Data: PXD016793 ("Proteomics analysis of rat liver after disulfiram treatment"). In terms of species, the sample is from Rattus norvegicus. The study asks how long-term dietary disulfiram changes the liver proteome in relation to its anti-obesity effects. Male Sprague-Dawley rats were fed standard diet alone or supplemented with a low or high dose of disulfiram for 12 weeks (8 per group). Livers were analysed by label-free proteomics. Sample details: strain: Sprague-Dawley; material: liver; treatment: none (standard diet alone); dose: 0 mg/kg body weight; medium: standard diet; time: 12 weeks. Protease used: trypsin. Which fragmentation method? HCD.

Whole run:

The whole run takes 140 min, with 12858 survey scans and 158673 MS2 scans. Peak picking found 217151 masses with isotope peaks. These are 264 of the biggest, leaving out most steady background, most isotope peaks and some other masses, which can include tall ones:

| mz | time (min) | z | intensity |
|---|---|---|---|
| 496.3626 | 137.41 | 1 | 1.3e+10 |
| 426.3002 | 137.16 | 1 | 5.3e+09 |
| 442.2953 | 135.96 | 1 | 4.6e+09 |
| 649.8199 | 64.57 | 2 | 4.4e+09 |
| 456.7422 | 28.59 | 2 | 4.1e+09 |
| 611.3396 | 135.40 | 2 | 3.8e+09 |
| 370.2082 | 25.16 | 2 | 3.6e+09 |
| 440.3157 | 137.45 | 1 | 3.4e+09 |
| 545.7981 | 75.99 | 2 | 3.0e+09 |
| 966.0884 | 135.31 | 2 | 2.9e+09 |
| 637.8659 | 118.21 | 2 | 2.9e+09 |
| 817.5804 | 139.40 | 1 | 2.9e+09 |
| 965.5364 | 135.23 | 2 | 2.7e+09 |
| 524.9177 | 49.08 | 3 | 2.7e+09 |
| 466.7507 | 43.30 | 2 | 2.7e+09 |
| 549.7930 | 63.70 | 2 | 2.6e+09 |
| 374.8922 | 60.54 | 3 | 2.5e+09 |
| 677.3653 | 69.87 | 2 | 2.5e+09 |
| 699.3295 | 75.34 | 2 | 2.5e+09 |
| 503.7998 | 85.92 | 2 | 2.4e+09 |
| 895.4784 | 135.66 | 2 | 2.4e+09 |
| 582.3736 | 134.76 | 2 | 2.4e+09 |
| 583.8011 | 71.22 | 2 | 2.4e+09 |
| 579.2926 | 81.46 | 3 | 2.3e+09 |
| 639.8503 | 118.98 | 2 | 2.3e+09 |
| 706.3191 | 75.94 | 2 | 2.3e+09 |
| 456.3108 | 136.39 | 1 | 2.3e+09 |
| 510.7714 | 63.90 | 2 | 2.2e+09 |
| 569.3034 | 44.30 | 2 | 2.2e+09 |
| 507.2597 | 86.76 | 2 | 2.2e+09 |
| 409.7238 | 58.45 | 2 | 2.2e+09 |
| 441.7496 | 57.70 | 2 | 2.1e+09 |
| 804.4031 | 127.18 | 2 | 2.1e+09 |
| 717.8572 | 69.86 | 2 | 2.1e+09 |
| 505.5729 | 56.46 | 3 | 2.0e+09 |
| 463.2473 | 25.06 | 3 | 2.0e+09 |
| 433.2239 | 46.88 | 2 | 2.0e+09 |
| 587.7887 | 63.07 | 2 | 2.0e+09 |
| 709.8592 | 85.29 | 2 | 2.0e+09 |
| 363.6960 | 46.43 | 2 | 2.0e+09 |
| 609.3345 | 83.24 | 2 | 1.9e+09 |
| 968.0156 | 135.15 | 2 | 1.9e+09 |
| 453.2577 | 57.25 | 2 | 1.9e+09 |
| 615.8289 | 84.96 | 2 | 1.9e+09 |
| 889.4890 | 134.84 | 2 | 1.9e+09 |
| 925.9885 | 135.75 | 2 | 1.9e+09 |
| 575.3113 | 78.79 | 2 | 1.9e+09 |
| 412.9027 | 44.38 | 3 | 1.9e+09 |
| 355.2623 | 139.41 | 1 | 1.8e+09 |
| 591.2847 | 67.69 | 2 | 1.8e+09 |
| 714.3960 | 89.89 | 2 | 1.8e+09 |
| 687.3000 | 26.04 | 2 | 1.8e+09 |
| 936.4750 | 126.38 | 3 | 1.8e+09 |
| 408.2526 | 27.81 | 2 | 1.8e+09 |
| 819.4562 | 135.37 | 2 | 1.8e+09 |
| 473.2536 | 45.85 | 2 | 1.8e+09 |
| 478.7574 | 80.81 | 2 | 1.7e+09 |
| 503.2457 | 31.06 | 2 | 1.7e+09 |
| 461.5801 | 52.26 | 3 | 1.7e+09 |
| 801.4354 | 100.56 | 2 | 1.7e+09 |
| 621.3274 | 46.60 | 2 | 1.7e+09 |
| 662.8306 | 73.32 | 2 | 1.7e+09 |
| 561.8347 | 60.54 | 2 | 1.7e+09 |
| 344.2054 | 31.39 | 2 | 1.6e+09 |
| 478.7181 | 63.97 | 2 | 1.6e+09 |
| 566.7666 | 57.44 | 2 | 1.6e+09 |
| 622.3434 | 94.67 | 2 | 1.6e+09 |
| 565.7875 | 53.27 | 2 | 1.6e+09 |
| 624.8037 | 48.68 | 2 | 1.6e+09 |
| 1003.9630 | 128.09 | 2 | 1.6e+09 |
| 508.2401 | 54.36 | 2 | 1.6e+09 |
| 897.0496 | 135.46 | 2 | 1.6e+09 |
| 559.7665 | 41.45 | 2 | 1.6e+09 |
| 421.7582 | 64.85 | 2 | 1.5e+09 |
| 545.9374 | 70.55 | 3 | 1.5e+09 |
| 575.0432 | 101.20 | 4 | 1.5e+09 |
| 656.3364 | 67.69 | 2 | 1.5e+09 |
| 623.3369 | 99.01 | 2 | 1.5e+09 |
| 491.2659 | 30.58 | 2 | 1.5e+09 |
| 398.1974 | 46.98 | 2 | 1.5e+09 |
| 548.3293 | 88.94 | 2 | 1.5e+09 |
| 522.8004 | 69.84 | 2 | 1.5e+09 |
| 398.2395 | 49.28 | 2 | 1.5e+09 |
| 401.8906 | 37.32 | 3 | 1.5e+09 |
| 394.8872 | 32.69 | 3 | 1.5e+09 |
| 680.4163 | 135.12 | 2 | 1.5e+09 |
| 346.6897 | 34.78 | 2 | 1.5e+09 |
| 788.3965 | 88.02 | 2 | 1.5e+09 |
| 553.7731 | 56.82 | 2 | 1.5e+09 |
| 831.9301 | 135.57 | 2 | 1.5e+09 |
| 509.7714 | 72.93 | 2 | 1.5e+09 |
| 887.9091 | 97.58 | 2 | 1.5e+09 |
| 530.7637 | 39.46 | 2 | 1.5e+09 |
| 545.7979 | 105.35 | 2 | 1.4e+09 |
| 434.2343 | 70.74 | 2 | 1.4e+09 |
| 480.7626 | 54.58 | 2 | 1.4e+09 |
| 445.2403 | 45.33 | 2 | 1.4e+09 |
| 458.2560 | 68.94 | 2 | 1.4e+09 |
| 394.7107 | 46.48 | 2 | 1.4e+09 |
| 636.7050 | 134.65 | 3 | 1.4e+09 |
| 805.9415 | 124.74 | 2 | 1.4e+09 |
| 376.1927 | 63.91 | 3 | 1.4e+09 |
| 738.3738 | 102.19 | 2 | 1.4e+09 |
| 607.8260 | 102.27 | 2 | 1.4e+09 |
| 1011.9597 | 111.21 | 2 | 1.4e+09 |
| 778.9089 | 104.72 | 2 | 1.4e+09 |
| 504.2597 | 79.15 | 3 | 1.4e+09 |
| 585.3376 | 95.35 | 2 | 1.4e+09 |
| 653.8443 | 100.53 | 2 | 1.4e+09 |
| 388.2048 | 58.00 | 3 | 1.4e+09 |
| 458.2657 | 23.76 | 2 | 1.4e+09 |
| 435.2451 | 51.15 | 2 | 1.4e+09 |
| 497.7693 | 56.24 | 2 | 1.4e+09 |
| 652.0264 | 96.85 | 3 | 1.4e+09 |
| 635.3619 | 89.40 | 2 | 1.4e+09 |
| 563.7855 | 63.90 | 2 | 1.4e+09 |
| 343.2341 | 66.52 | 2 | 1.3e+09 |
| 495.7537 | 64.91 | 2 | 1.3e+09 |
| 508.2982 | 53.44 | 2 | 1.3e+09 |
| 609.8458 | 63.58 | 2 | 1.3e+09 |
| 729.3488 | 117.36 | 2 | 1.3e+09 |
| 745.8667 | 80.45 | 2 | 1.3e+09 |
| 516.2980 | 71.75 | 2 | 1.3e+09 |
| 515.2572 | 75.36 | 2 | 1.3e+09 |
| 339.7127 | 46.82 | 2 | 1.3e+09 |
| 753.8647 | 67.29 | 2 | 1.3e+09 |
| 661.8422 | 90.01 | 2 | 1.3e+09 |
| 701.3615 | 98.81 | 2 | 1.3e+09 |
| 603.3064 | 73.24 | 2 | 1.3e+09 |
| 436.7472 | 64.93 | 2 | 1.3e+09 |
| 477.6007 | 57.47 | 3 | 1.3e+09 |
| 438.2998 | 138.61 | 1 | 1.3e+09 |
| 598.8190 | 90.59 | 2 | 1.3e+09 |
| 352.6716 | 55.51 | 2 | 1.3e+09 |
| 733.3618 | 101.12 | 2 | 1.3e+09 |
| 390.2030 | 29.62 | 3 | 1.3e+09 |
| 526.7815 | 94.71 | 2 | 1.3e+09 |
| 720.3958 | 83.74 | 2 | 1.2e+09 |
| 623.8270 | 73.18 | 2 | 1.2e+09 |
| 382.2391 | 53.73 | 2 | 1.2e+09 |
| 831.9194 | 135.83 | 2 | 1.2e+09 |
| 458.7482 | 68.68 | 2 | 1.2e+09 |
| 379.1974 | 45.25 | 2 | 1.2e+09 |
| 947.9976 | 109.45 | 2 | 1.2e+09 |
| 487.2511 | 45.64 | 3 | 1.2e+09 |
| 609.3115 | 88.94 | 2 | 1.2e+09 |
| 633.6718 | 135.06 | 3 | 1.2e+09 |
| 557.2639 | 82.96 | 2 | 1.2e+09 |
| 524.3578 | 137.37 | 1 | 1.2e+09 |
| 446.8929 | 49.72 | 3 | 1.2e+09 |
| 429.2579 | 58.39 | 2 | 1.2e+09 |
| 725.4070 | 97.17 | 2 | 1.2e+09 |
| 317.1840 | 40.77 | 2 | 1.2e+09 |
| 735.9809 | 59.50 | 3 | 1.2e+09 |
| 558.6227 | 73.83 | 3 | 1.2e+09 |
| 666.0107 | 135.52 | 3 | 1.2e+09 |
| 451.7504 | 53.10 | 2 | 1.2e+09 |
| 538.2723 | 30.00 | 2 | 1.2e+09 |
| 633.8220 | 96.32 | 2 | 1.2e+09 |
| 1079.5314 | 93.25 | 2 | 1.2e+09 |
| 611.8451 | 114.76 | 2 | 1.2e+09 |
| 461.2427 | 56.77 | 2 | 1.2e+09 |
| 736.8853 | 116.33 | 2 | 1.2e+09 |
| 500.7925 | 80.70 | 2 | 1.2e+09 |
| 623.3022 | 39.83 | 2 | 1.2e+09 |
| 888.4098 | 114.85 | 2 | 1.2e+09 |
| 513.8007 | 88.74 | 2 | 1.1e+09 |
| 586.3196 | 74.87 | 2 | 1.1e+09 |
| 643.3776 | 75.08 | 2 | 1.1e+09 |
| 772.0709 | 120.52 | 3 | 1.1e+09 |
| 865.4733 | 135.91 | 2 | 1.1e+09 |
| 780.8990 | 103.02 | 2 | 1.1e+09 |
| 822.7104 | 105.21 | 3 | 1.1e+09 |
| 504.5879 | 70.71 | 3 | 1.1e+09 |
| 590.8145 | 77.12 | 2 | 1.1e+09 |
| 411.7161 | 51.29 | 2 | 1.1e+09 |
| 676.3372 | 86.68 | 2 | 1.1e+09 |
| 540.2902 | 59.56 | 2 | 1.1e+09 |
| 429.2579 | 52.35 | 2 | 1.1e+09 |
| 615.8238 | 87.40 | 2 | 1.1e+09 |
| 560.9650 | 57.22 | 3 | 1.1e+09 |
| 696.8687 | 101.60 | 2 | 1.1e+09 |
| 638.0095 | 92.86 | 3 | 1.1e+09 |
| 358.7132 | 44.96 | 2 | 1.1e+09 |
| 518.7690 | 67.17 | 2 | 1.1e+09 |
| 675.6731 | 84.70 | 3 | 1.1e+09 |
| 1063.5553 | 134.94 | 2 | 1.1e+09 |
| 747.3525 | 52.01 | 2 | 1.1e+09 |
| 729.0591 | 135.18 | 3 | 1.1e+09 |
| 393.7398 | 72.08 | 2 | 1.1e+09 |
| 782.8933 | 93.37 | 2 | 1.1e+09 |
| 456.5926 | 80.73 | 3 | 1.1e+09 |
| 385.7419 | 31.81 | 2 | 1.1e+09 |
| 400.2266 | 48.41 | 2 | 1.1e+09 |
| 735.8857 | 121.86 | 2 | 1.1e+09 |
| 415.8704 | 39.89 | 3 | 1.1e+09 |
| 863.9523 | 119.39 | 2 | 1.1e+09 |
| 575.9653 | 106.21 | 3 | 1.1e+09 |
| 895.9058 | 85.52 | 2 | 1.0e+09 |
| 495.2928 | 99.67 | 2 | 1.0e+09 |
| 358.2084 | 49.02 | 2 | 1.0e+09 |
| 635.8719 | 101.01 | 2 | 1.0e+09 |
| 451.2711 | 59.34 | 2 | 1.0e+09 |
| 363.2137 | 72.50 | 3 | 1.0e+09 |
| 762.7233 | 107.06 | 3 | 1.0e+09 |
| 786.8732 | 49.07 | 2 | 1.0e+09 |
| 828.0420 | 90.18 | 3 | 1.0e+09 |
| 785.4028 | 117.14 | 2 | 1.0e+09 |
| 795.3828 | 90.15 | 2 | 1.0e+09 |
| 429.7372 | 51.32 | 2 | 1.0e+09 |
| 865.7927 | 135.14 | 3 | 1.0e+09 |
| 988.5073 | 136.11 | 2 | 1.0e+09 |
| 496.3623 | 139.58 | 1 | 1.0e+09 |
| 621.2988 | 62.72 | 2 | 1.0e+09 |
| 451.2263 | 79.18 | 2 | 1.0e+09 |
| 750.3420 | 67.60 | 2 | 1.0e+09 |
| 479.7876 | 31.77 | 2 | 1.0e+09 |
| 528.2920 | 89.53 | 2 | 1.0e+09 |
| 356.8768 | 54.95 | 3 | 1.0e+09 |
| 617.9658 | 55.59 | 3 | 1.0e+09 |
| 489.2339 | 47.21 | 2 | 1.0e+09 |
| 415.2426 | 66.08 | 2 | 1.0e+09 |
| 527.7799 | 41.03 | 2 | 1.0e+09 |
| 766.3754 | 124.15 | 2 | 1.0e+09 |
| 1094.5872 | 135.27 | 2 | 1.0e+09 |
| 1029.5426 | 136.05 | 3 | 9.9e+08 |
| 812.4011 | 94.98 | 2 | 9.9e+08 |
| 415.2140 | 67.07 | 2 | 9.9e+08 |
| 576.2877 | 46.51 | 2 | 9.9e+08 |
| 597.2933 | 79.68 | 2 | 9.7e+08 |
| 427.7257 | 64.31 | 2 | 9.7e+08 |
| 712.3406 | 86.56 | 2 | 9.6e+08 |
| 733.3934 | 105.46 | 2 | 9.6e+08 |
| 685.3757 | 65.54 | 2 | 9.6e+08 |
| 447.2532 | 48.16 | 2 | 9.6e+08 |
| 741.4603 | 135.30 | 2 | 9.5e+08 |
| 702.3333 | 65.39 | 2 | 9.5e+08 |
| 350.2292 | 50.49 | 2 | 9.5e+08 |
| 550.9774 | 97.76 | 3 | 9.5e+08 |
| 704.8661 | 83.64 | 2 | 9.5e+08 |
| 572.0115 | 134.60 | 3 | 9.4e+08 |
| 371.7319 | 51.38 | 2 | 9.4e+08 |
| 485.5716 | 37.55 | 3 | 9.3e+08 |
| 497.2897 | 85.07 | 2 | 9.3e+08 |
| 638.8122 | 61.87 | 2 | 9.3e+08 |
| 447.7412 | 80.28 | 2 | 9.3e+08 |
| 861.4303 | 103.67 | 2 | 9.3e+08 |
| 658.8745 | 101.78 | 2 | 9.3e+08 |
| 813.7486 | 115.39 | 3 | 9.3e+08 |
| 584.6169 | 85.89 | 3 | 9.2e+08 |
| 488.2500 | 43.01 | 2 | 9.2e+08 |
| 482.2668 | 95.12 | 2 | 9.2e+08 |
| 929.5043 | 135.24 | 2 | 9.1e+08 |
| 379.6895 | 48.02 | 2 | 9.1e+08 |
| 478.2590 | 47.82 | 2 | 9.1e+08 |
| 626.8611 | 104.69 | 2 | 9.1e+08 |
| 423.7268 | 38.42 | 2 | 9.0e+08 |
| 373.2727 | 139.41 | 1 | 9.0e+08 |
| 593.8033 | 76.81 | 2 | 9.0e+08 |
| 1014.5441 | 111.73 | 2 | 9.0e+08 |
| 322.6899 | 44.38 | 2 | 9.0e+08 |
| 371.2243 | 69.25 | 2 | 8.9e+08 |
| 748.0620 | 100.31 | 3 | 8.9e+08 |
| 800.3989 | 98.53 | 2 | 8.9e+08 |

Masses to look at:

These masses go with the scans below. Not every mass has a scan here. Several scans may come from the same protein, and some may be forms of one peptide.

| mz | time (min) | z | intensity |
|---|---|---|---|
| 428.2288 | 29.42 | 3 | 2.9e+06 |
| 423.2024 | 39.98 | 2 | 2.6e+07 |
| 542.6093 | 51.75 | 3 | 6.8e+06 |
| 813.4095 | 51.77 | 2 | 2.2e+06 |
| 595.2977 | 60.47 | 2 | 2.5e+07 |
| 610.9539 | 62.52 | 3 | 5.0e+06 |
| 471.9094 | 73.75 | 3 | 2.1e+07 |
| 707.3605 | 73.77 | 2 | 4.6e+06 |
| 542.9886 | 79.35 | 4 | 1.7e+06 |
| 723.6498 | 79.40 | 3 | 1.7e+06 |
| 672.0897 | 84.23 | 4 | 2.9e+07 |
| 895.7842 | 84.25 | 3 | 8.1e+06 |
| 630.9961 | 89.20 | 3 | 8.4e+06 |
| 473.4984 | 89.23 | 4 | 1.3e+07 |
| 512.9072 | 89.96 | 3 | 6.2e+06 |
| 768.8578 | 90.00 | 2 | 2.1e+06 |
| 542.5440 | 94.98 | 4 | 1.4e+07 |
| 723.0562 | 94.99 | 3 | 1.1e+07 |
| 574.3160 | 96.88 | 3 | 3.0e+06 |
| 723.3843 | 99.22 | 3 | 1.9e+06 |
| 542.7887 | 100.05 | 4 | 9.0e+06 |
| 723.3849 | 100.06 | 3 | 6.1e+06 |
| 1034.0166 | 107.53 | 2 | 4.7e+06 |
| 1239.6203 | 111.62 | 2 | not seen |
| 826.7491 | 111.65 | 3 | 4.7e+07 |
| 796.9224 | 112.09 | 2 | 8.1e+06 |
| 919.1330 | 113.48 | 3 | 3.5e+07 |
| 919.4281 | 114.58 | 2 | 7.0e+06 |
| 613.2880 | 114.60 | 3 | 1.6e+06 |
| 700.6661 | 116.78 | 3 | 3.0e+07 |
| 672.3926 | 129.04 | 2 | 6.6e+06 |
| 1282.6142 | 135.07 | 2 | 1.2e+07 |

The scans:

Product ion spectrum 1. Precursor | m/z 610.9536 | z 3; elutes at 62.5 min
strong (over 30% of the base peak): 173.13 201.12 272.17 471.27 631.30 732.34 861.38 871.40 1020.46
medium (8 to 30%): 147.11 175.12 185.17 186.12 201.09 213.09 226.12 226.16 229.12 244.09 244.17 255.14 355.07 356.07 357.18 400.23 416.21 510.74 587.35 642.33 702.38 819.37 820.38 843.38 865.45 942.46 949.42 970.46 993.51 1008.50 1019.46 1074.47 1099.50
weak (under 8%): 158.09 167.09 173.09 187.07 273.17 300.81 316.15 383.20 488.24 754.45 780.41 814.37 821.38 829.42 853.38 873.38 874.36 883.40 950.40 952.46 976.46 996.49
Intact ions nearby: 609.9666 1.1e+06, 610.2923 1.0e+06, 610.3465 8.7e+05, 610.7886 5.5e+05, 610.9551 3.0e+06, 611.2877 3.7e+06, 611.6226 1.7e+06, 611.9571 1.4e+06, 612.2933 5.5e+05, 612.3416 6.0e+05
Assignment: KPDLGMN[Deamidated]GGVETC[Carbamidomethyl]AQPR
Chance of being right: 95%
Lower-ranked matches: none
Source protein: Na(+)/H(+) exchange regulatory cofactor NHE-RF3 (Pdzk1, Q9JJ40)
Identified fragments: 732.34 y6 | 871.40 b9 | 272.17 y2 | 861.38 y7 | 471.27 y4 | 201.12 internal DL-CO | 631.30 y5 | 843.38 y7-H2O | 175.12 y1 | 970.46 b10 | 400.23 y3 | 229.12 internal DL | 255.14 y2-NH3 | 226.16 b2 | 226.12 internal QP | 1099.50 b11 | 213.09 internal PD | 942.46 y8-H2O | 642.33 b6 | 952.46 b10-H2O | 853.38 b9-H2O | 316.15 y5++ | 158.09 y1-NH3 | 814.37 b8 | 383.20 y3-NH3

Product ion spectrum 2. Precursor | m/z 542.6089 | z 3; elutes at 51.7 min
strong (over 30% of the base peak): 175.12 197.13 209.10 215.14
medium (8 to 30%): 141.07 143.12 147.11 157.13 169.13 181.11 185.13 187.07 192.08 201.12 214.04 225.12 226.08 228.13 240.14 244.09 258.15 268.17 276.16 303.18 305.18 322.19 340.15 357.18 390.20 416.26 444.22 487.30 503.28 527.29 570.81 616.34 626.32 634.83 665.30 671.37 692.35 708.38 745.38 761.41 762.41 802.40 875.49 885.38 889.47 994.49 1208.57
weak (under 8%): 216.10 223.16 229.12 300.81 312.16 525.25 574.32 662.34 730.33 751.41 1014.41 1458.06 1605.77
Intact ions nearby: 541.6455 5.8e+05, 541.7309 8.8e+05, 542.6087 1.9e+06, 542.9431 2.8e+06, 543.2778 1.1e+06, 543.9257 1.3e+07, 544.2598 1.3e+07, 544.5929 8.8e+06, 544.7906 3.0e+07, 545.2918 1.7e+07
Assignment: ELDQSPREPALNEK
Chance of being right: 99%
Lower-ranked matches: none
Source protein: Na(+)/H(+) exchange regulatory cofactor NHE-RF3 (Pdzk1, Q9JJ40)
Identified fragments: 215.14 a2 | 147.11 y1 | 225.12 b2-H2O | 258.15 y2-H2O | 692.35 y12++ | 570.81 y10++ | 340.15 b3-H2O | 390.20 y3 | 276.16 y2 | 527.29 y9++ | 503.28 y4 | 626.32 y11-NH3++ | 357.18 internal LDQ | 671.37 y6 | 634.83 y11++ | 574.32 y5

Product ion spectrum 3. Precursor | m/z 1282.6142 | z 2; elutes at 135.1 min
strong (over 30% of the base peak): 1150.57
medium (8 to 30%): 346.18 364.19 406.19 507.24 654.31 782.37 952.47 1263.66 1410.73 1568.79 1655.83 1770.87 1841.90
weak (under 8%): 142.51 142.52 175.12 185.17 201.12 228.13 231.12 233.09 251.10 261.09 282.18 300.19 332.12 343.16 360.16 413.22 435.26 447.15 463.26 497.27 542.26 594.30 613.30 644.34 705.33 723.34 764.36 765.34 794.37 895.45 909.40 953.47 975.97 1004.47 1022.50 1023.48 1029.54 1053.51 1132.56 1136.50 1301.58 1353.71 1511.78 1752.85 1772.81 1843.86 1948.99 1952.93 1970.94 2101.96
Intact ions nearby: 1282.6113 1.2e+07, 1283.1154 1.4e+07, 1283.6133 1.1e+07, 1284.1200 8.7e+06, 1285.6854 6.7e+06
Assignment: YSLVMEADSGTFLPTGLQFTGSDK
Chance of being right: 99%
Lower-ranked matches: none
Source protein: Carboxypeptidase Q (Cpq, Q6IRK9)
Identified fragments: 1150.57 y11 | 346.18 b3-H2O | 1263.66 y12 | 654.31 y6 | 1568.79 y15 | 1410.73 y13 | 1841.90 y18 | 1770.87 y17 | 1655.83 y16 | 782.37 y7 | 952.47 y9 | 507.24 y5 | 364.19 b3 | 406.19 y4 | 2101.96 y20 | 1132.56 y11-H2O | 463.26 b4 | 765.34 y7-NH3 | 435.26 a4 | 1511.78 y14 | 1970.94 y19 | 300.19 internal SLV | 251.10 b2 | 1053.51 y10 | 261.09 internal ME | 1136.50 b11-H2O | 895.45 y8 | 233.09 b2-H2O | 497.27 internal PTGLQ | 644.34 internal PTGLQF | 231.12 internal VM | 909.40 b8 | 201.12 internal SL | 794.37 b7 | 594.30 b5 | 764.36 y7-H2O | 282.18 internal SLV-H2O | 1752.85 y17-H2O | 360.16 internal VME | 1952.93 y19-H2O | 723.34 b6 | 447.15 internal MEAD | 705.33 b6-H2O | 1301.58 b12

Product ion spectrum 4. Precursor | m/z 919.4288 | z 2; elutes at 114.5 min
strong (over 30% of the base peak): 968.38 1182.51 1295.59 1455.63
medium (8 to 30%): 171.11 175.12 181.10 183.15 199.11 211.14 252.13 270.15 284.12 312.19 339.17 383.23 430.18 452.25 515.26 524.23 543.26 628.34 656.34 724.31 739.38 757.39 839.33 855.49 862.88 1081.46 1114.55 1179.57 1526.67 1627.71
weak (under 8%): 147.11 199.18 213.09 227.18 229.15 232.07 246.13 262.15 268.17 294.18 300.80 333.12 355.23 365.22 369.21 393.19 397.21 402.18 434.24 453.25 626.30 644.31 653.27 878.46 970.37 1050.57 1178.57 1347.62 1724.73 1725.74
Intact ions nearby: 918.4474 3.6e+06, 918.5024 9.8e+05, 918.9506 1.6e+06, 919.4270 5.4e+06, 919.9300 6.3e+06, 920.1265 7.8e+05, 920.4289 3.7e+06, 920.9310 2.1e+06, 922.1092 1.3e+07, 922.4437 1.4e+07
Assignment: IPTAC[Carbamidomethyl]ITIEDAEMMSR
Chance of being right: 99%
Lower-ranked matches: none
Source protein: Carboxypeptidase Q (Cpq, Q6IRK9)
Identified fragments: 1182.51 y10 | 968.38 y8 | 1295.59 y11 | 1455.63 y12 | 543.26 b5 | 1081.46 y9 | 1627.71 y14 | 724.31 y6 | 430.18 internal PTAC[Carbamidomethyl] | 1526.67 y13 | 211.14 b2 | 270.15 internal PTA | 839.33 y7 | 252.13 internal PTA-H2O | 199.11 internal PT | 183.15 a2 | 312.19 b3 | 862.88 y15++ | 171.11 internal PT-CO | 175.12 y1 | 181.10 internal PT-H2O | 383.23 b4 | 524.23 y4 | 656.34 b6 | 515.26 a5 | 1114.55 b10 | 628.34 a6 | 739.38 b7-H2O | 757.39 b7 | 262.15 y2 | 644.31 internal PTAC[Carbamidomethyl]IT | 393.19 y3 | 365.22 b4-H2O | 294.18 b3-H2O | 355.23 a4 | 333.12 internal TAC[Carbamidomethyl] | 232.07 internal AC[Carbamidomethyl] | 653.27 y5

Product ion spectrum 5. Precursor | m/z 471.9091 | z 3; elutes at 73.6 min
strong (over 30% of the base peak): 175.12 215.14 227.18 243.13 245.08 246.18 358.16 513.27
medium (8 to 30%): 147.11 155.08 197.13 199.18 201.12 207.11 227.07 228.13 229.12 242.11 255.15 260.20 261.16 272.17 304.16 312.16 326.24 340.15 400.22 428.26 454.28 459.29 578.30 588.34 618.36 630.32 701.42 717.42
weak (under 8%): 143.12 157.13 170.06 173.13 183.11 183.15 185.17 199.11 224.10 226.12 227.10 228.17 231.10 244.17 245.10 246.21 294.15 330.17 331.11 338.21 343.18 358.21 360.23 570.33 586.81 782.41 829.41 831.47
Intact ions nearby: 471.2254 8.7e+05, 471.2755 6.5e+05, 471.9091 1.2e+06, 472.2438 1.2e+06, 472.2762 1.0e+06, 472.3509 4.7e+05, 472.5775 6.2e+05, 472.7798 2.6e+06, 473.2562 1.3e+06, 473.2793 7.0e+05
Assignment: GPSFPEPLREER
Chance of being right: 99%
Lower-ranked matches: none
Source protein: Uroporphyrinogen decarboxylase (Urod, A0A9K3Y7K6)
Identified fragments: 175.12 y1 | 513.27 y8++ | 630.32 y10++ | 155.08 b2 | 304.16 y2 | 242.11 b3 | 578.30 y9-NH3++ | 400.22 y6++ | 586.81 y9++ | 224.10 b3-H2O | 782.41 y6-NH3

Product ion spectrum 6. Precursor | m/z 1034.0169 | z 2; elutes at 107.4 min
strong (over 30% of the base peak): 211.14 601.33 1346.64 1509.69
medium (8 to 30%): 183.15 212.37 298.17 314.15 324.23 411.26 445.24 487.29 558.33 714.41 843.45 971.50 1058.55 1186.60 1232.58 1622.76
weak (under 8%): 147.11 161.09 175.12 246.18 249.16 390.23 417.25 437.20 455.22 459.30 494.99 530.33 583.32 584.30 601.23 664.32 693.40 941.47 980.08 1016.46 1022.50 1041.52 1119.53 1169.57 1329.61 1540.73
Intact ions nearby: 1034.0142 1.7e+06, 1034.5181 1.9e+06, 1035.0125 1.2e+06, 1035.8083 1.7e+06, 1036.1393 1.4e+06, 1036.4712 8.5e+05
Assignment: FSPLLYC[Carbamidomethyl]QSQELPNGSVK
Chance of being right: 99%
Lower-ranked matches: none
Source protein: Na(+)/H(+) exchange regulatory cofactor NHE-RF3 (Pdzk1, Q9JJ40)
Identified fragments: 601.33 y6 | 1509.69 y13 | 211.14 internal PL | 1346.64 y12 | 324.23 internal PLL | 183.15 internal PL-CO | 1058.55 y10 | 445.24 b4 | 714.41 y7 | 298.17 internal SPL | 1186.60 y11 | 558.33 b5 | 314.15 b3-H2O | 843.45 y8 | 971.50 y9 | 411.26 internal SPLL | 487.29 internal PLLY | 417.25 a4 | 583.32 y6-H2O | 1329.61 y12-NH3 | 390.23 y4 | 1169.57 y11-NH3 | 1041.52 y10-NH3 | 147.11 y1 | 584.30 y6-NH3 | 246.18 y2 | 455.22 internal PNGSV

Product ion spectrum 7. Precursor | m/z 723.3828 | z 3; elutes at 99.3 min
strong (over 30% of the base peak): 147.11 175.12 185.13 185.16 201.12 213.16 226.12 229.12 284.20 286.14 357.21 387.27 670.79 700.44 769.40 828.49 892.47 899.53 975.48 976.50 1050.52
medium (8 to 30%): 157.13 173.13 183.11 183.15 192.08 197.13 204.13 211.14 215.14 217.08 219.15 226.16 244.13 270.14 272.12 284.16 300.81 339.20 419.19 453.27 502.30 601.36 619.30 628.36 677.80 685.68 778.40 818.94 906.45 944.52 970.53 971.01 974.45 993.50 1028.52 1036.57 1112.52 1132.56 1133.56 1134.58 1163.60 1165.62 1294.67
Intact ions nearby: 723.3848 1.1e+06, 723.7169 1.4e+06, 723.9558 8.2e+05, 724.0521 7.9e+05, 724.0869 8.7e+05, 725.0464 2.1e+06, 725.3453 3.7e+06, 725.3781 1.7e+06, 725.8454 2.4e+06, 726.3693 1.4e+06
Assignment: IN[Deamidated]GVFVDKEEHAQVVDLVR
Chance of being right: 95%
Lower-ranked matches: none
Source protein: Na(+)/H(+) exchange regulatory cofactor NHE-RF3 (Pdzk1, Q9JJ40)
Identified fragments: 286.14 b3 | 175.12 y1 | 892.47 y15++ | 899.53 y8 | 201.12 a2 | 387.27 y3 | 229.12 b2 | 828.49 y7 | 700.44 y6 | 769.40 y13++ | 601.36 y5 | 272.12 internal N[Deamidated]GV | 419.19 internal N[Deamidated]GVF | 818.94 y14++ | 1133.56 b10 isotope | 1132.56 b10 | 1165.62 y10 | 970.53 y17++ | 1294.67 y11 | 502.30 y4

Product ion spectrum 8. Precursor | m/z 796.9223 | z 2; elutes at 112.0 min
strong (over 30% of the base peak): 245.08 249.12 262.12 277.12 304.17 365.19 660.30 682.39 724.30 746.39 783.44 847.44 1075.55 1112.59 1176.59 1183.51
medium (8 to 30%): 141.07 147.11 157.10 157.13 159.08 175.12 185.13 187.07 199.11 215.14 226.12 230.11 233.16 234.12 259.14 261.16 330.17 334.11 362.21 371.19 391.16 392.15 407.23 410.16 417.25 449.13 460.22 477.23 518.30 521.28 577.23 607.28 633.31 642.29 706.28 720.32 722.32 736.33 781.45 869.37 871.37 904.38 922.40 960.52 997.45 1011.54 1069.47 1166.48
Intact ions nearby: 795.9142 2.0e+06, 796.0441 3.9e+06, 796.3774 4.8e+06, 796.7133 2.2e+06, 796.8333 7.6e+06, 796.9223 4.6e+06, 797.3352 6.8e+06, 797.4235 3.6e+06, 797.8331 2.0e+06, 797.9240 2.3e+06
Assignment: GVFLTDITPQGVAM[Oxidation]K
Chance of being right: 99%
Lower-ranked matches: none
Source protein: Na(+)/H(+) exchange regulatory cofactor NHE-RF3 (Pdzk1, Q9JJ40)
Identified fragments: 746.39 y7 | 304.17 b3 | 847.44 y8 | 277.12 y2-NH3 | 1176.59 y11 | 682.39 y7-CH4SO | 1075.55 y10 | 365.19 y3 | 1112.59 y11-CH4SO | 783.44 y8-CH4SO | 960.52 y9 | 1011.54 y10-CH4SO | 157.10 b2 | 330.17 internal LTD | 147.11 y1 | 417.25 b4 | 362.21 internal FLT | 477.23 internal FLTD | 518.30 b5

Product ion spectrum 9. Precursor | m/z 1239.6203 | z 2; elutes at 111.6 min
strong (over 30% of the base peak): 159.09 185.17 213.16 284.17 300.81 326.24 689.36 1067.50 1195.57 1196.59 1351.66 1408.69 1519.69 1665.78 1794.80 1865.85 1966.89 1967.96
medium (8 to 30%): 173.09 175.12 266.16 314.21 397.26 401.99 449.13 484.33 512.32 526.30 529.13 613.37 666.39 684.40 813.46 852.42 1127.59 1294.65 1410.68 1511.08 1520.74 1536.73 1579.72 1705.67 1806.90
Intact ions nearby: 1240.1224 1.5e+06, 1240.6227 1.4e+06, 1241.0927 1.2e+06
Assignment: LVLWTAEEQGGVGASQYYELHK
Chance of being right: 99%
Lower-ranked matches: none
Source protein: Carboxypeptidase Q (Cpq, Q6IRK9)
Identified fragments: 1408.69 y13 | 1195.57 y10 | 213.16 b2 | 326.24 b3 | 159.09 imm. W | 284.17 y2 | 1865.85 y17 | 1067.50 y8 | 1794.80 y16 | 1665.78 y15 | 689.36 y5 | 1966.89 y18 | 1519.69 y14-NH3 | 185.17 a2 | 1351.66 y12 | 512.32 b4 | 852.42 y6 | 397.26 y3 | 266.16 y2-H2O | 1536.73 y14 | 526.30 y4 | 173.09 internal TA | 613.37 b5 | 813.46 b7 | 684.40 b6 | 484.33 a4 | 1294.65 y11 | 666.39 b6-H2O | 1127.59 b10

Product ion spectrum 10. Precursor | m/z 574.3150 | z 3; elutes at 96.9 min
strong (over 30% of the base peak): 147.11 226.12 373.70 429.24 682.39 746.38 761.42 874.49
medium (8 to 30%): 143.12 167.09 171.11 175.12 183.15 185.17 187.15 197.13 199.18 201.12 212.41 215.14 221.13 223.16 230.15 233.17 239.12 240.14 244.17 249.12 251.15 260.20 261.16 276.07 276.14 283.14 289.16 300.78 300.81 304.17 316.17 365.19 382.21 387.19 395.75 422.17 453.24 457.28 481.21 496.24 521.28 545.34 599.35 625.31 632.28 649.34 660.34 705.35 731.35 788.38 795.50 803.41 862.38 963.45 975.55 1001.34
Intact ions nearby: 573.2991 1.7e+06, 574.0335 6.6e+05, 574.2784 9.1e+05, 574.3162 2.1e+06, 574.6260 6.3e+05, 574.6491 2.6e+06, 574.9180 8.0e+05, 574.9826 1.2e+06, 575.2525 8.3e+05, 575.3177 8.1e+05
Compared with scan 8, the neutral mass is about 128.09 Da heavier. Recurring here: scan 8's y1, y3 and y7. Shifted by that mass: scan 8's b4 to 545.34 (b5 here).
Assignment: KGVFLTDITPQGVAM[Oxidation]K
Chance of being right: 99%
Lower-ranked matches: none
Source protein: Na(+)/H(+) exchange regulatory cofactor NHE-RF3 (Pdzk1, Q9JJ40)
Identified fragments: 746.38 y7 | 761.42 b7 | 429.24 b8-NH3++ | 682.39 y7-CH4SO | 874.49 b8 | 373.70 y7++ | 147.11 y1 | 521.28 y5 | 457.28 y5-CH4SO | 365.19 y3 | 975.55 b9 | 283.14 internal PQG | 545.34 b5 | 649.34 y6 | 304.17 internal GVF | 230.15 y2-CH4SO | 276.14 y2-H2O

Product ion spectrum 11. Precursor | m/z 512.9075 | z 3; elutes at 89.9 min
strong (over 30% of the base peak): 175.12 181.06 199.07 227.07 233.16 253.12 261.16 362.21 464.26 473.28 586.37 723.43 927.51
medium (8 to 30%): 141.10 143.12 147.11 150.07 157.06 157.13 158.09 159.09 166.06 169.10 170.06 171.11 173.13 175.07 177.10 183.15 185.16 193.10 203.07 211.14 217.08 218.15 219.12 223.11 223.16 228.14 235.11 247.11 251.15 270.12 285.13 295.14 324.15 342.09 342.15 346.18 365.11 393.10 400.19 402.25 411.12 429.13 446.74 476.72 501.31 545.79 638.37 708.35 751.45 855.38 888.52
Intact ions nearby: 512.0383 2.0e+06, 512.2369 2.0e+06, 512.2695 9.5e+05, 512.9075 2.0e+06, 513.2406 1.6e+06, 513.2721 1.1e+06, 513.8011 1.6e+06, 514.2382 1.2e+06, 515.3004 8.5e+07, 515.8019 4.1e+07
Assignment: EDDSYGFHLNAIR
Chance of being right: 99%
Lower-ranked matches: none
Source protein: Na(+)/H(+) exchange regulatory cofactor NHE-RF3 (Pdzk1, Q9JJ40)
Identified fragments: 586.37 y5 | 175.12 y1 | 473.28 y4 | 723.43 y6 | 227.07 b2-H2O | 362.21 y6++ | 927.51 y8 | 464.26 y8++ | 545.79 y9++ | 342.15 internal GFH | 429.13 b4-H2O | 158.09 y1-NH3 | 342.09 b3-H2O | 217.08 a2

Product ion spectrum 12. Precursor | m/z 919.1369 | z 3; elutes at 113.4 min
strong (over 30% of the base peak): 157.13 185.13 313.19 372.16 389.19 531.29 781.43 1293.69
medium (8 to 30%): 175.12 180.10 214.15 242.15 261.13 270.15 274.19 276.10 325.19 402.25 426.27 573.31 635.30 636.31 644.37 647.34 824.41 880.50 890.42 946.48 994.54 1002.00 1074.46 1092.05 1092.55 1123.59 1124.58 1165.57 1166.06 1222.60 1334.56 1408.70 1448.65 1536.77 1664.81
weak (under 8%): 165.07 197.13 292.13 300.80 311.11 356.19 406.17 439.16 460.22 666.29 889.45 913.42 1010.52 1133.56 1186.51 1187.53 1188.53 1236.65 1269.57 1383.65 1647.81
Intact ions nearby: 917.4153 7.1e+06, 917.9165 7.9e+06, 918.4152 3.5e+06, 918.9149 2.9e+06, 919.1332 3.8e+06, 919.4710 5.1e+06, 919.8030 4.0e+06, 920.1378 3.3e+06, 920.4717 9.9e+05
Assignment: AIQIM[Oxidation]YQNLQQDGLENVHLEQVR
Chance of being right: 99%
Lower-ranked matches: none
Source protein: Carboxypeptidase Q (Cpq, Q6IRK9)
Identified fragments: 313.19 b3 | 781.43 y6 | 157.13 a2 | 1293.69 y11 | 185.13 b2 | 531.29 y4 | 389.19 internal QIM[Oxidation] | 644.37 y5 | 1123.59 y9 | 994.54 y8 | 1408.70 y12 | 175.12 y1 | 1092.55 y18++ isotope | 1536.77 y13 | 242.15 internal IQ | 214.15 internal IQ-CO | 402.25 y3 | 426.27 b4 | 1092.05 y18++ | 573.31 b5 | 1165.57 y19++ | 880.50 y7 | 1664.81 y14 | 946.48 y16++ | 824.41 y14-NH3++ | 1002.00 y17-NH3++ | 261.13 internal IM[Oxidation] | 647.34 y11++ | 274.19 y2 | 1010.52 y17++ | 439.16 internal M[Oxidation]YQ | 1236.65 y10 | 1133.56 y19-CH4SO++ | 356.19 internal QNL | 311.11 internal M[Oxidation]Y | 889.45 y15++ | 406.17 internal YQN | 1647.81 y14-NH3 | 292.13 internal YQ

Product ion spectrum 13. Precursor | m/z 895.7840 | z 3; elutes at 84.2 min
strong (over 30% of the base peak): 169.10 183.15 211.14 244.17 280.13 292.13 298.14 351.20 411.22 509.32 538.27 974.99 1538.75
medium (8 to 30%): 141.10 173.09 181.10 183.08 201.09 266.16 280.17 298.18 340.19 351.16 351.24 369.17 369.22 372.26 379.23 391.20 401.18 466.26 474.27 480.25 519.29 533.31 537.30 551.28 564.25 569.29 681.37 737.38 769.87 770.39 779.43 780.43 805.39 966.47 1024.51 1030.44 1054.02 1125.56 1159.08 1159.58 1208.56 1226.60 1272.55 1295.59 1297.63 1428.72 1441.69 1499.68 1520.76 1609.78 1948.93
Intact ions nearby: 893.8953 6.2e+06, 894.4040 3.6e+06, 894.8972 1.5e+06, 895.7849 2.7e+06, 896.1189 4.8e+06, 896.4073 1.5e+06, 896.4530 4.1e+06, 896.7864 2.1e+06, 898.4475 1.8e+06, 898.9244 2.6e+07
Assignment: EAPAPISAPLEAPGSATTEDVGDHKPK
Chance of being right: 99%
Lower-ranked matches: none
Source protein: Na(+)/H(+) exchange regulatory cofactor NHE-RF3 (Pdzk1, Q9JJ40)
Identified fragments: 183.15 internal PI-CO | 1538.75 y15 | 280.13 b3-H2O | 169.10 internal AP | 974.99 y19++ | 211.14 internal PI | 509.32 y4 | 411.22 internal APLE | 298.14 b3 | 244.17 y2 | 298.18 internal PIS | 1159.58 y23++ isotope | 340.19 internal PLE | 201.09 b2 | 780.43 y7 | 141.10 internal AP-CO | 1609.78 y16 | 1054.02 y21++ | 379.23 internal PAPI | 1297.63 y12 | 1159.08 y23++ | 351.16 b4-H2O | 537.30 internal PAPISA | 769.87 y15++ | 1226.60 y11 | 805.39 y16++ | 280.17 internal PIS-H2O | 173.09 a2 | 1441.69 y14 | 1948.93 y19 | 1125.56 y10 | 1024.51 y9 | 681.37 y6 | 369.17 b4 | 372.26 y3 | 737.38 b8 | 183.08 b2-H2O | 966.47 y19-NH3++ | 466.26 internal PAPIS | 1520.76 y15-H2O

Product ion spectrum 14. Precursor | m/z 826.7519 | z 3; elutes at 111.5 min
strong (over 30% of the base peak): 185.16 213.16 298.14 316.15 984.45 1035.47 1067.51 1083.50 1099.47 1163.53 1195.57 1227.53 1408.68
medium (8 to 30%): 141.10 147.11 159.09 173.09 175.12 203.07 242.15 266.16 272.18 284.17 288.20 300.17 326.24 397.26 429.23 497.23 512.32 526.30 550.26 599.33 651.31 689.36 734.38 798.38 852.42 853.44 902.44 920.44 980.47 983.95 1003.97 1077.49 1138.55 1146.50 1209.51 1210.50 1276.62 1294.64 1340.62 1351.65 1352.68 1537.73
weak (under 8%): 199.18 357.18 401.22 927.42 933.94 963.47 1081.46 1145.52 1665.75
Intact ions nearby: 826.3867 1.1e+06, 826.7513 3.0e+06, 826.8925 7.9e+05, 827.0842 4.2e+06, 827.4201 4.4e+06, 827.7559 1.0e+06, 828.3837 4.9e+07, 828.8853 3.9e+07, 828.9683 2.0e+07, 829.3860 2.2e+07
Same neutral mass as scan 9, in a different charge state and at about the same time. The peaks in common include that scan's y4, y5, y6, y8, y10, y11, y12 and y13.
Assignment: LVLWTAEEQGGVGASQYYELHK
Chance of being right: 99%
Lower-ranked matches: none
Source protein: Carboxypeptidase Q (Cpq, Q6IRK9)
Identified fragments: 213.16 b2 | 185.16 a2 | 1195.57 y10 | 1408.68 y13 | 1067.51 y8 | 326.24 b3 | 159.09 imm. W | 852.42 y6 | 284.17 y2 | 1138.55 y9 | 689.36 y5 | 397.26 y3 | 526.30 y4 | 1276.62 y11-H2O | 1294.64 y11 | 1351.65 y12 | 147.11 y1 | 980.47 y7 | 983.95 y18++ | 512.32 b4 | 266.16 y2-H2O

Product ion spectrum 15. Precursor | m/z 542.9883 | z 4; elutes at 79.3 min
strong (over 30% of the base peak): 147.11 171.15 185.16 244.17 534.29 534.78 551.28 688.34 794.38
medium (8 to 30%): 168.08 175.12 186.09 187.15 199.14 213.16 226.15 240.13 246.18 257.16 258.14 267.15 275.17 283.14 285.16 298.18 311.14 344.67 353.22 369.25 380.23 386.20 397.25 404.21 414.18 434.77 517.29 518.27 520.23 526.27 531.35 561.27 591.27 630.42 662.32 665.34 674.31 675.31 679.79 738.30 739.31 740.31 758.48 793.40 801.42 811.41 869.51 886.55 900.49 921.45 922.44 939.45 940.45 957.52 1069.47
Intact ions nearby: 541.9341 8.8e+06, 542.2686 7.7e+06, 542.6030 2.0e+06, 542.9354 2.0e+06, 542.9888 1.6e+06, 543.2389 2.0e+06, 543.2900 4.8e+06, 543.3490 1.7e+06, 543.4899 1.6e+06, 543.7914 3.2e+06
Assignment: YFFFHHSHGDTMTAMDPK
Chance of being right: 90%
Lower-ranked matches: none
Source protein: Carboxypeptidase Q (Cpq, Q6IRK9)
Identified fragments: 244.17 y2 | 147.11 y1 | 283.14 a2 | 662.32 y6 | 561.27 y5 | 226.15 y2-H2O | 311.14 b2 | 679.79 b11-H2O++

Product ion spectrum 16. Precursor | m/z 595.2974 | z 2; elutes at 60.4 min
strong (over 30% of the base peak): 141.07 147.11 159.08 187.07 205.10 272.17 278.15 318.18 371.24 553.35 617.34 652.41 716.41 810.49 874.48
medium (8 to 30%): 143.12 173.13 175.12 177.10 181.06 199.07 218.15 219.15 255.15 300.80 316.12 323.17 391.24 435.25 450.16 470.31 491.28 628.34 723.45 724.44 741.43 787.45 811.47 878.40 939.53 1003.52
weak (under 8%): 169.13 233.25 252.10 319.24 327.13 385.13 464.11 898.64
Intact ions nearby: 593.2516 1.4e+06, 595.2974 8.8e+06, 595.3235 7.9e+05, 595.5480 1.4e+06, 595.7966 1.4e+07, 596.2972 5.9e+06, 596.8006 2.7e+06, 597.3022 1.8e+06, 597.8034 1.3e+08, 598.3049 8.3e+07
Assignment: GEESAVM[Oxidation]VVPR
Chance of being right: 99%
Lower-ranked matches: none
Source protein: Carboxypeptidase Q (Cpq, Q6IRK9)
Identified fragments: 272.17 y2 | 187.07 b2 | 159.08 a2 | 716.41 y6 | 617.34 y5 | 810.49 y8-CH4SO | 874.48 y8 | 553.35 y5-CH4SO | 371.24 y3 | 652.41 y6-CH4SO | 787.45 y7 | 939.53 y9-CH4SO | 175.12 y1 | 470.31 y4 | 255.15 y2-NH3 | 723.45 y7-CH4SO | 1003.52 y9 | 316.12 b3 | 385.13 b4-H2O

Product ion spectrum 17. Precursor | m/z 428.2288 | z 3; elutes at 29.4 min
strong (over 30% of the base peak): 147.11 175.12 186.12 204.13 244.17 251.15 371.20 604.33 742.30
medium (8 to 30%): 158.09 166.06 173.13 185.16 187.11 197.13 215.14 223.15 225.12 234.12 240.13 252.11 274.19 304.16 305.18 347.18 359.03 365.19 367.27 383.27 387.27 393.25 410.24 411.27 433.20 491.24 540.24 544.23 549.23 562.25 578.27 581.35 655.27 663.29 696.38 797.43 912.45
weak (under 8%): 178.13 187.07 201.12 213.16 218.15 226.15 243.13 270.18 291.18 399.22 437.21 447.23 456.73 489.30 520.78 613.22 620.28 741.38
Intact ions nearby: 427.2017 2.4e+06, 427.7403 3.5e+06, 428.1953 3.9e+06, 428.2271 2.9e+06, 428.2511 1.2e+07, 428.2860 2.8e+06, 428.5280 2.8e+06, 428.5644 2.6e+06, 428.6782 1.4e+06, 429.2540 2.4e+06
Assignment: IEKDTDGHLVR
Chance of being right: 99%
Lower-ranked matches: none
Source protein: Na(+)/H(+) exchange regulatory cofactor NHE-RF3 (Pdzk1, Q9JJ40)
Identified fragments: 175.12 y1 | 912.45 y8 | 215.14 a2 | 581.35 y5 | 387.27 y3 | 225.12 b2-H2O | 797.43 y7 | 274.19 y2 | 158.09 y1-NH3 | 696.38 y6 | 243.13 b2 | 291.18 y5++ | 520.78 y9++ | 456.73 y8++ | 399.22 y7++
Looks chimeric with: LHDALSAK/2 at m/z 427.74, with 147.11 y1 | 218.15 y2 | 251.15 b2 | 305.18 y3 | 437.21 b4 | 489.30 y5 | 604.33 y6

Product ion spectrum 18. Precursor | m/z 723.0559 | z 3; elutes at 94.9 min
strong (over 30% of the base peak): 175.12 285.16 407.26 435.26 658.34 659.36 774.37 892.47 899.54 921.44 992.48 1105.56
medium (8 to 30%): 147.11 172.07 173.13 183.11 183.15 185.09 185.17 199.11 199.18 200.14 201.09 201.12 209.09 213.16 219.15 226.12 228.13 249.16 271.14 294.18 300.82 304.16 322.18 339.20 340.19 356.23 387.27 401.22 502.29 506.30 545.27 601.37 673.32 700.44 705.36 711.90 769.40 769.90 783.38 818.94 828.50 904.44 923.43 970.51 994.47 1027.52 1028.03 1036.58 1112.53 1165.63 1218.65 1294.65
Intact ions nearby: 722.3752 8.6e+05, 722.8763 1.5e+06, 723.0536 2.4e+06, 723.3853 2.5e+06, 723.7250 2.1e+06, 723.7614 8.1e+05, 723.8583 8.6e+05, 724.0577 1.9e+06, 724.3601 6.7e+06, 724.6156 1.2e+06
Compared with scan 7, this peptide measures about 0.98 Da lighter. The peaks in common include scan 7's y7, y8, y10, y11, y13++, y14++, y15++ and y17++. Moved by the same mass: scan 7's b2 to 228.13, b3 to 285.16.
Assignment: INGVFVDKEEHAQVVDLVR
Chance of being right: 99%
Lower-ranked matches: none
Source protein: Na(+)/H(+) exchange regulatory cofactor NHE-RF3 (Pdzk1, Q9JJ40)
Identified fragments: 285.16 b3 | 892.47 y15++ | 175.12 y1 | 899.54 y8 | 828.50 y7 | 228.13 b2 | 387.27 y3 | 271.14 internal NGV | 818.94 y14++ | 700.44 y6 | 1165.63 y10 | 769.90 y13++ isotope | 601.37 y5 | 769.40 y13++ | 970.51 y17++ | 1028.03 y18++ isotope | 1294.65 y11 | 1036.58 y9 | 502.29 y4 | 1027.52 y18++ | 711.90 y12++ | 304.16 internal GVF | 200.14 a2

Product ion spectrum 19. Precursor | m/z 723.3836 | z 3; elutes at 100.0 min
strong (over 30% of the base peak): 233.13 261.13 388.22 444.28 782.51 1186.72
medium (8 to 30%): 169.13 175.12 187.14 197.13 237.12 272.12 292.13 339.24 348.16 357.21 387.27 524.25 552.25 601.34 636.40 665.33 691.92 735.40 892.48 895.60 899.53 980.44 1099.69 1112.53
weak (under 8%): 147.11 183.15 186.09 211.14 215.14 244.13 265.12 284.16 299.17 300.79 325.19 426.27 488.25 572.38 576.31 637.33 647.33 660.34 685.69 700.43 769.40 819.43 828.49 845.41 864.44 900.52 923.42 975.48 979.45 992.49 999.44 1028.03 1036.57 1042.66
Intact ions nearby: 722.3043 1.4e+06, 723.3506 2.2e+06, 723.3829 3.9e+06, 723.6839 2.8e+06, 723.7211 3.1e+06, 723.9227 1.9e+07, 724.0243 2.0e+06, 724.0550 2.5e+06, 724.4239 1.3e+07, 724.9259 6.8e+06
The same precursor as scan 7. Shared peaks include that scan's y1, y3, y6, y7, y8, y13++ and y15++.
Assignment: IN[Deamidated]GVFVDKEEHAQVVDLVR
Chance of being right: 85%
Lower-ranked matches: none
Source protein: Na(+)/H(+) exchange regulatory cofactor NHE-RF3 (Pdzk1, Q9JJ40)
Identified fragments: 175.12 y1 | 899.53 y8 | 892.48 y15++ | 387.27 y3 | 1028.03 y18++ | 828.49 y7 | 700.43 y6 | 1036.57 y9 | 769.40 y13++ | 685.69 y18+++

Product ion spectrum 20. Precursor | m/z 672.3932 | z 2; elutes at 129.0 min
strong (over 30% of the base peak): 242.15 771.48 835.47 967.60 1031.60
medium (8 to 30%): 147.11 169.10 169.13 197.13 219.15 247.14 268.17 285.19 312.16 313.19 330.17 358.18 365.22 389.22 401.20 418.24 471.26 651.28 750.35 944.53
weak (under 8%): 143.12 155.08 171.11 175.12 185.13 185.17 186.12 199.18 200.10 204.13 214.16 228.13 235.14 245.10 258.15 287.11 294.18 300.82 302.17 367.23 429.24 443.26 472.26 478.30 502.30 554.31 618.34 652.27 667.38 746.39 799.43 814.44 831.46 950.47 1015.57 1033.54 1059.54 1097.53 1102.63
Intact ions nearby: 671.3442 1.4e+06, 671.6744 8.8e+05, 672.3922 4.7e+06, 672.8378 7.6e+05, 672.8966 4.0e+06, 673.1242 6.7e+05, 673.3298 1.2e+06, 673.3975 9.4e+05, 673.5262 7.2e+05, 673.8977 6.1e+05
Assignment: AGLAPVPM[Oxidation]IIFAK
Chance of being right: 99%
Lower-ranked matches: none
Source protein: Uroporphyrinogen decarboxylase (Urod, A0A9K3Y7K6)
Identified fragments: 242.15 b3 | 835.47 y7 | 1031.60 y9 | 967.60 y9-CH4SO | 771.48 y7-CH4SO | 285.19 a4 | 313.19 b4 | 471.26 internal PM[Oxidation]II | 418.24 y7++ | 268.17 internal APV | 358.18 internal PM[Oxidation]I | 147.11 y1 | 365.22 y3 | 214.16 a3 | 478.30 y4 | 618.34 internal PM[Oxidation]IIF | 1102.63 y10 | 294.18 internal PVP

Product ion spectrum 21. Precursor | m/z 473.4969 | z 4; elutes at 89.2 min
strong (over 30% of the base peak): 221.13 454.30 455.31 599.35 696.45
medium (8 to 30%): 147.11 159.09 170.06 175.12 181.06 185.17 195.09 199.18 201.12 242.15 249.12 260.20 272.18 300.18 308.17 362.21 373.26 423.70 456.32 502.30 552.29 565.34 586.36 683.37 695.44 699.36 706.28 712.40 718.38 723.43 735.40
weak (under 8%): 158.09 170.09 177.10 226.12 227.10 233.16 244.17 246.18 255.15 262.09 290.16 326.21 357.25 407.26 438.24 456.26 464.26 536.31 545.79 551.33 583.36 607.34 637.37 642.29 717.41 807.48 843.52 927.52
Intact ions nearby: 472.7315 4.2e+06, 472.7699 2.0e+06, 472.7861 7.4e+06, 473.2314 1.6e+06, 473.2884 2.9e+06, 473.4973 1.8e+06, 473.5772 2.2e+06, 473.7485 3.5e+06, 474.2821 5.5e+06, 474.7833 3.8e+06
Against scan 11, this peptide measures about 354.26 Da heavier. Recurring here: scan 11's y1, y5, y6, y6++, y8, y8++ and y9++.
Assignment: LIKEDDSYGFHLNAIR
Chance of being right: 90%
Lower-ranked matches: none
Source protein: Na(+)/H(+) exchange regulatory cofactor NHE-RF3 (Pdzk1, Q9JJ40)
Identified fragments: 599.35 b5 | 300.18 b5++ | 175.12 y1 | 586.36 y5 | 199.18 a2 | 362.21 y6++ | 723.43 y6 | 464.26 y8++ | 158.09 y1-NH3 | 927.52 y8 | 545.79 y9++ | 456.26 y4-NH3

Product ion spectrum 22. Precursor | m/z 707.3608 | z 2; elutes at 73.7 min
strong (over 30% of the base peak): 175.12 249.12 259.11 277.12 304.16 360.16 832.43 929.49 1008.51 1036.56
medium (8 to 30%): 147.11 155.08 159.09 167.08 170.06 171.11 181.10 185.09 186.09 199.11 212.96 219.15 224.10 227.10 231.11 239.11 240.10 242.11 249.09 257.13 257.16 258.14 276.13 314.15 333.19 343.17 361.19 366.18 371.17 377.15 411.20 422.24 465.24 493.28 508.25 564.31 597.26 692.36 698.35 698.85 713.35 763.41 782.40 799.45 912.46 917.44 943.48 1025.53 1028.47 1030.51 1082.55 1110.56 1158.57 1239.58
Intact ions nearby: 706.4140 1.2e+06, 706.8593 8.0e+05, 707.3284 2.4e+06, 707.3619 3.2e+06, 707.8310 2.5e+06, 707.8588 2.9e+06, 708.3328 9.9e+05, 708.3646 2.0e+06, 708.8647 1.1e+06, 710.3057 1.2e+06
The same neutral mass as scan 5, in a different charge state and at about the same time. Recurring here: that scan's b2, b3, y1 and y2.
Assignment: GPSFPEPLREER
Chance of being right: 99%
Lower-ranked matches: none
Source protein: Uroporphyrinogen decarboxylase (Urod, A0A9K3Y7K6)
Identified fragments: 175.12 y1 | 304.16 y2 | 1008.51 y8-NH3 | 1110.56 b10 | 242.11 b3 | 698.85 p-NH3++ | 1239.58 b11 | 782.40 y6-NH3 | 1025.53 y8 | 155.08 b2 | 224.10 b3-H2O | 1082.55 a10 | 698.35 p-H2O++ | 371.17 b4-H2O | 799.45 y6 | 597.26 b6-H2O

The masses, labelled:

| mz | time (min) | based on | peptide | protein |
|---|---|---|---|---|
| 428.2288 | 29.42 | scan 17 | IEKDTDGHLVR | Pdzk1 |
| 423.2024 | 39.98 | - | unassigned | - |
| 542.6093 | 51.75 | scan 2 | ELDQSPREPALNEK | Pdzk1 |
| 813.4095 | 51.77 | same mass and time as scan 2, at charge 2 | ELDQSPREPALNEK | Pdzk1 |
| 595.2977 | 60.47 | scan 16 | GEESAVM[Oxidation]VVPR | Cpq |
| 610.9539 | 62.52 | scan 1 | KPDLGMN[Deamidated]GGVETC[Carbamidomethyl]AQPR | Pdzk1 |
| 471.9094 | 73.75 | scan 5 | GPSFPEPLREER | Urod |
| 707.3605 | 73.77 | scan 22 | GPSFPEPLREER | Urod |
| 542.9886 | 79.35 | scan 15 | YFFFHHSHGDTMTAMDPK | Cpq |
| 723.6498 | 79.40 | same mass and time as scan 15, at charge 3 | YFFFHHSHGDTMTAMDPK | Cpq |
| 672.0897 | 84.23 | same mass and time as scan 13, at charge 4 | EAPAPISAPLEAPGSATTEDVGDHKPK | Pdzk1 |
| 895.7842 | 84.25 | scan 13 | EAPAPISAPLEAPGSATTEDVGDHKPK | Pdzk1 |
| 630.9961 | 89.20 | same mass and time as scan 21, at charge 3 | LIKEDDSYGFHLNAIR | Pdzk1 |
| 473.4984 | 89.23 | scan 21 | LIKEDDSYGFHLNAIR | Pdzk1 |
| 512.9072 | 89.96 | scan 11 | EDDSYGFHLNAIR | Pdzk1 |
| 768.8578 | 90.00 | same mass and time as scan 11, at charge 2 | EDDSYGFHLNAIR | Pdzk1 |
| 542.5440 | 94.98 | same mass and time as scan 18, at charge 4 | INGVFVDKEEHAQVVDLVR | Pdzk1 |
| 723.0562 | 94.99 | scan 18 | INGVFVDKEEHAQVVDLVR | Pdzk1 |
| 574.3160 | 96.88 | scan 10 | KGVFLTDITPQGVAM[Oxidation]K | Pdzk1 |
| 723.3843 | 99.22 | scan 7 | IN[Deamidated]GVFVDKEEHAQVVDLVR | Pdzk1 |
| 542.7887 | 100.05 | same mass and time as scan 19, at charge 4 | IN[Deamidated]GVFVDKEEHAQVVDLVR | Pdzk1 |
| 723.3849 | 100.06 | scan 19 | IN[Deamidated]GVFVDKEEHAQVVDLVR | Pdzk1 |
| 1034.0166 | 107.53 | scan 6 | FSPLLYC[Carbamidomethyl]QSQELPNGSVK | Pdzk1 |
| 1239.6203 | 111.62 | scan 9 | LVLWTAEEQGGVGASQYYELHK | Cpq |
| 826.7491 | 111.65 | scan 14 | LVLWTAEEQGGVGASQYYELHK | Cpq |
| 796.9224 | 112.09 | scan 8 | GVFLTDITPQGVAM[Oxidation]K | Pdzk1 |
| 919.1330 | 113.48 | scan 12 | AIQIM[Oxidation]YQNLQQDGLENVHLEQVR | Cpq |
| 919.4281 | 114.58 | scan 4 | IPTAC[Carbamidomethyl]ITIEDAEMMSR | Cpq |
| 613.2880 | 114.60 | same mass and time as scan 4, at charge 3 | IPTAC[Carbamidomethyl]ITIEDAEMMSR | Cpq |
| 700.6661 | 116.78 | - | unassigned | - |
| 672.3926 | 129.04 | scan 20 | AGLAPVPM[Oxidation]IIFAK | Urod |
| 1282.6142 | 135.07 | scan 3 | YSLVMEADSGTFLPTGLQFTGSDK | Cpq |

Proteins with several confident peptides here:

- Scans 1, 2, 6, 7, 8, 10, 11, 13, 17, 18, 19 and 21: 10 peptides of Na(+)/H(+) exchange regulatory cofactor NHE-RF3 (Pdzk1, Q9JJ40). These scans cover residues 26-36, 58-76, 104-134, 156-171, 333-377 and 381-396 of its 523 residues.
- Scans 3, 4, 9, 12, 14, 15 and 16: 6 peptides of Carboxypeptidase Q (Cpq, Q6IRK9). These scans cover residues 87-109, 116-126, 229-244, 330-351, 357-380 and 429-446 of its 472 residues.
- Scans 5, 20 and 22: 2 peptides of Uroporphyrinogen decarboxylase (Urod, A0A9K3Y7K6). These scans cover residues 105-116 and 251-263 of its 367 residues.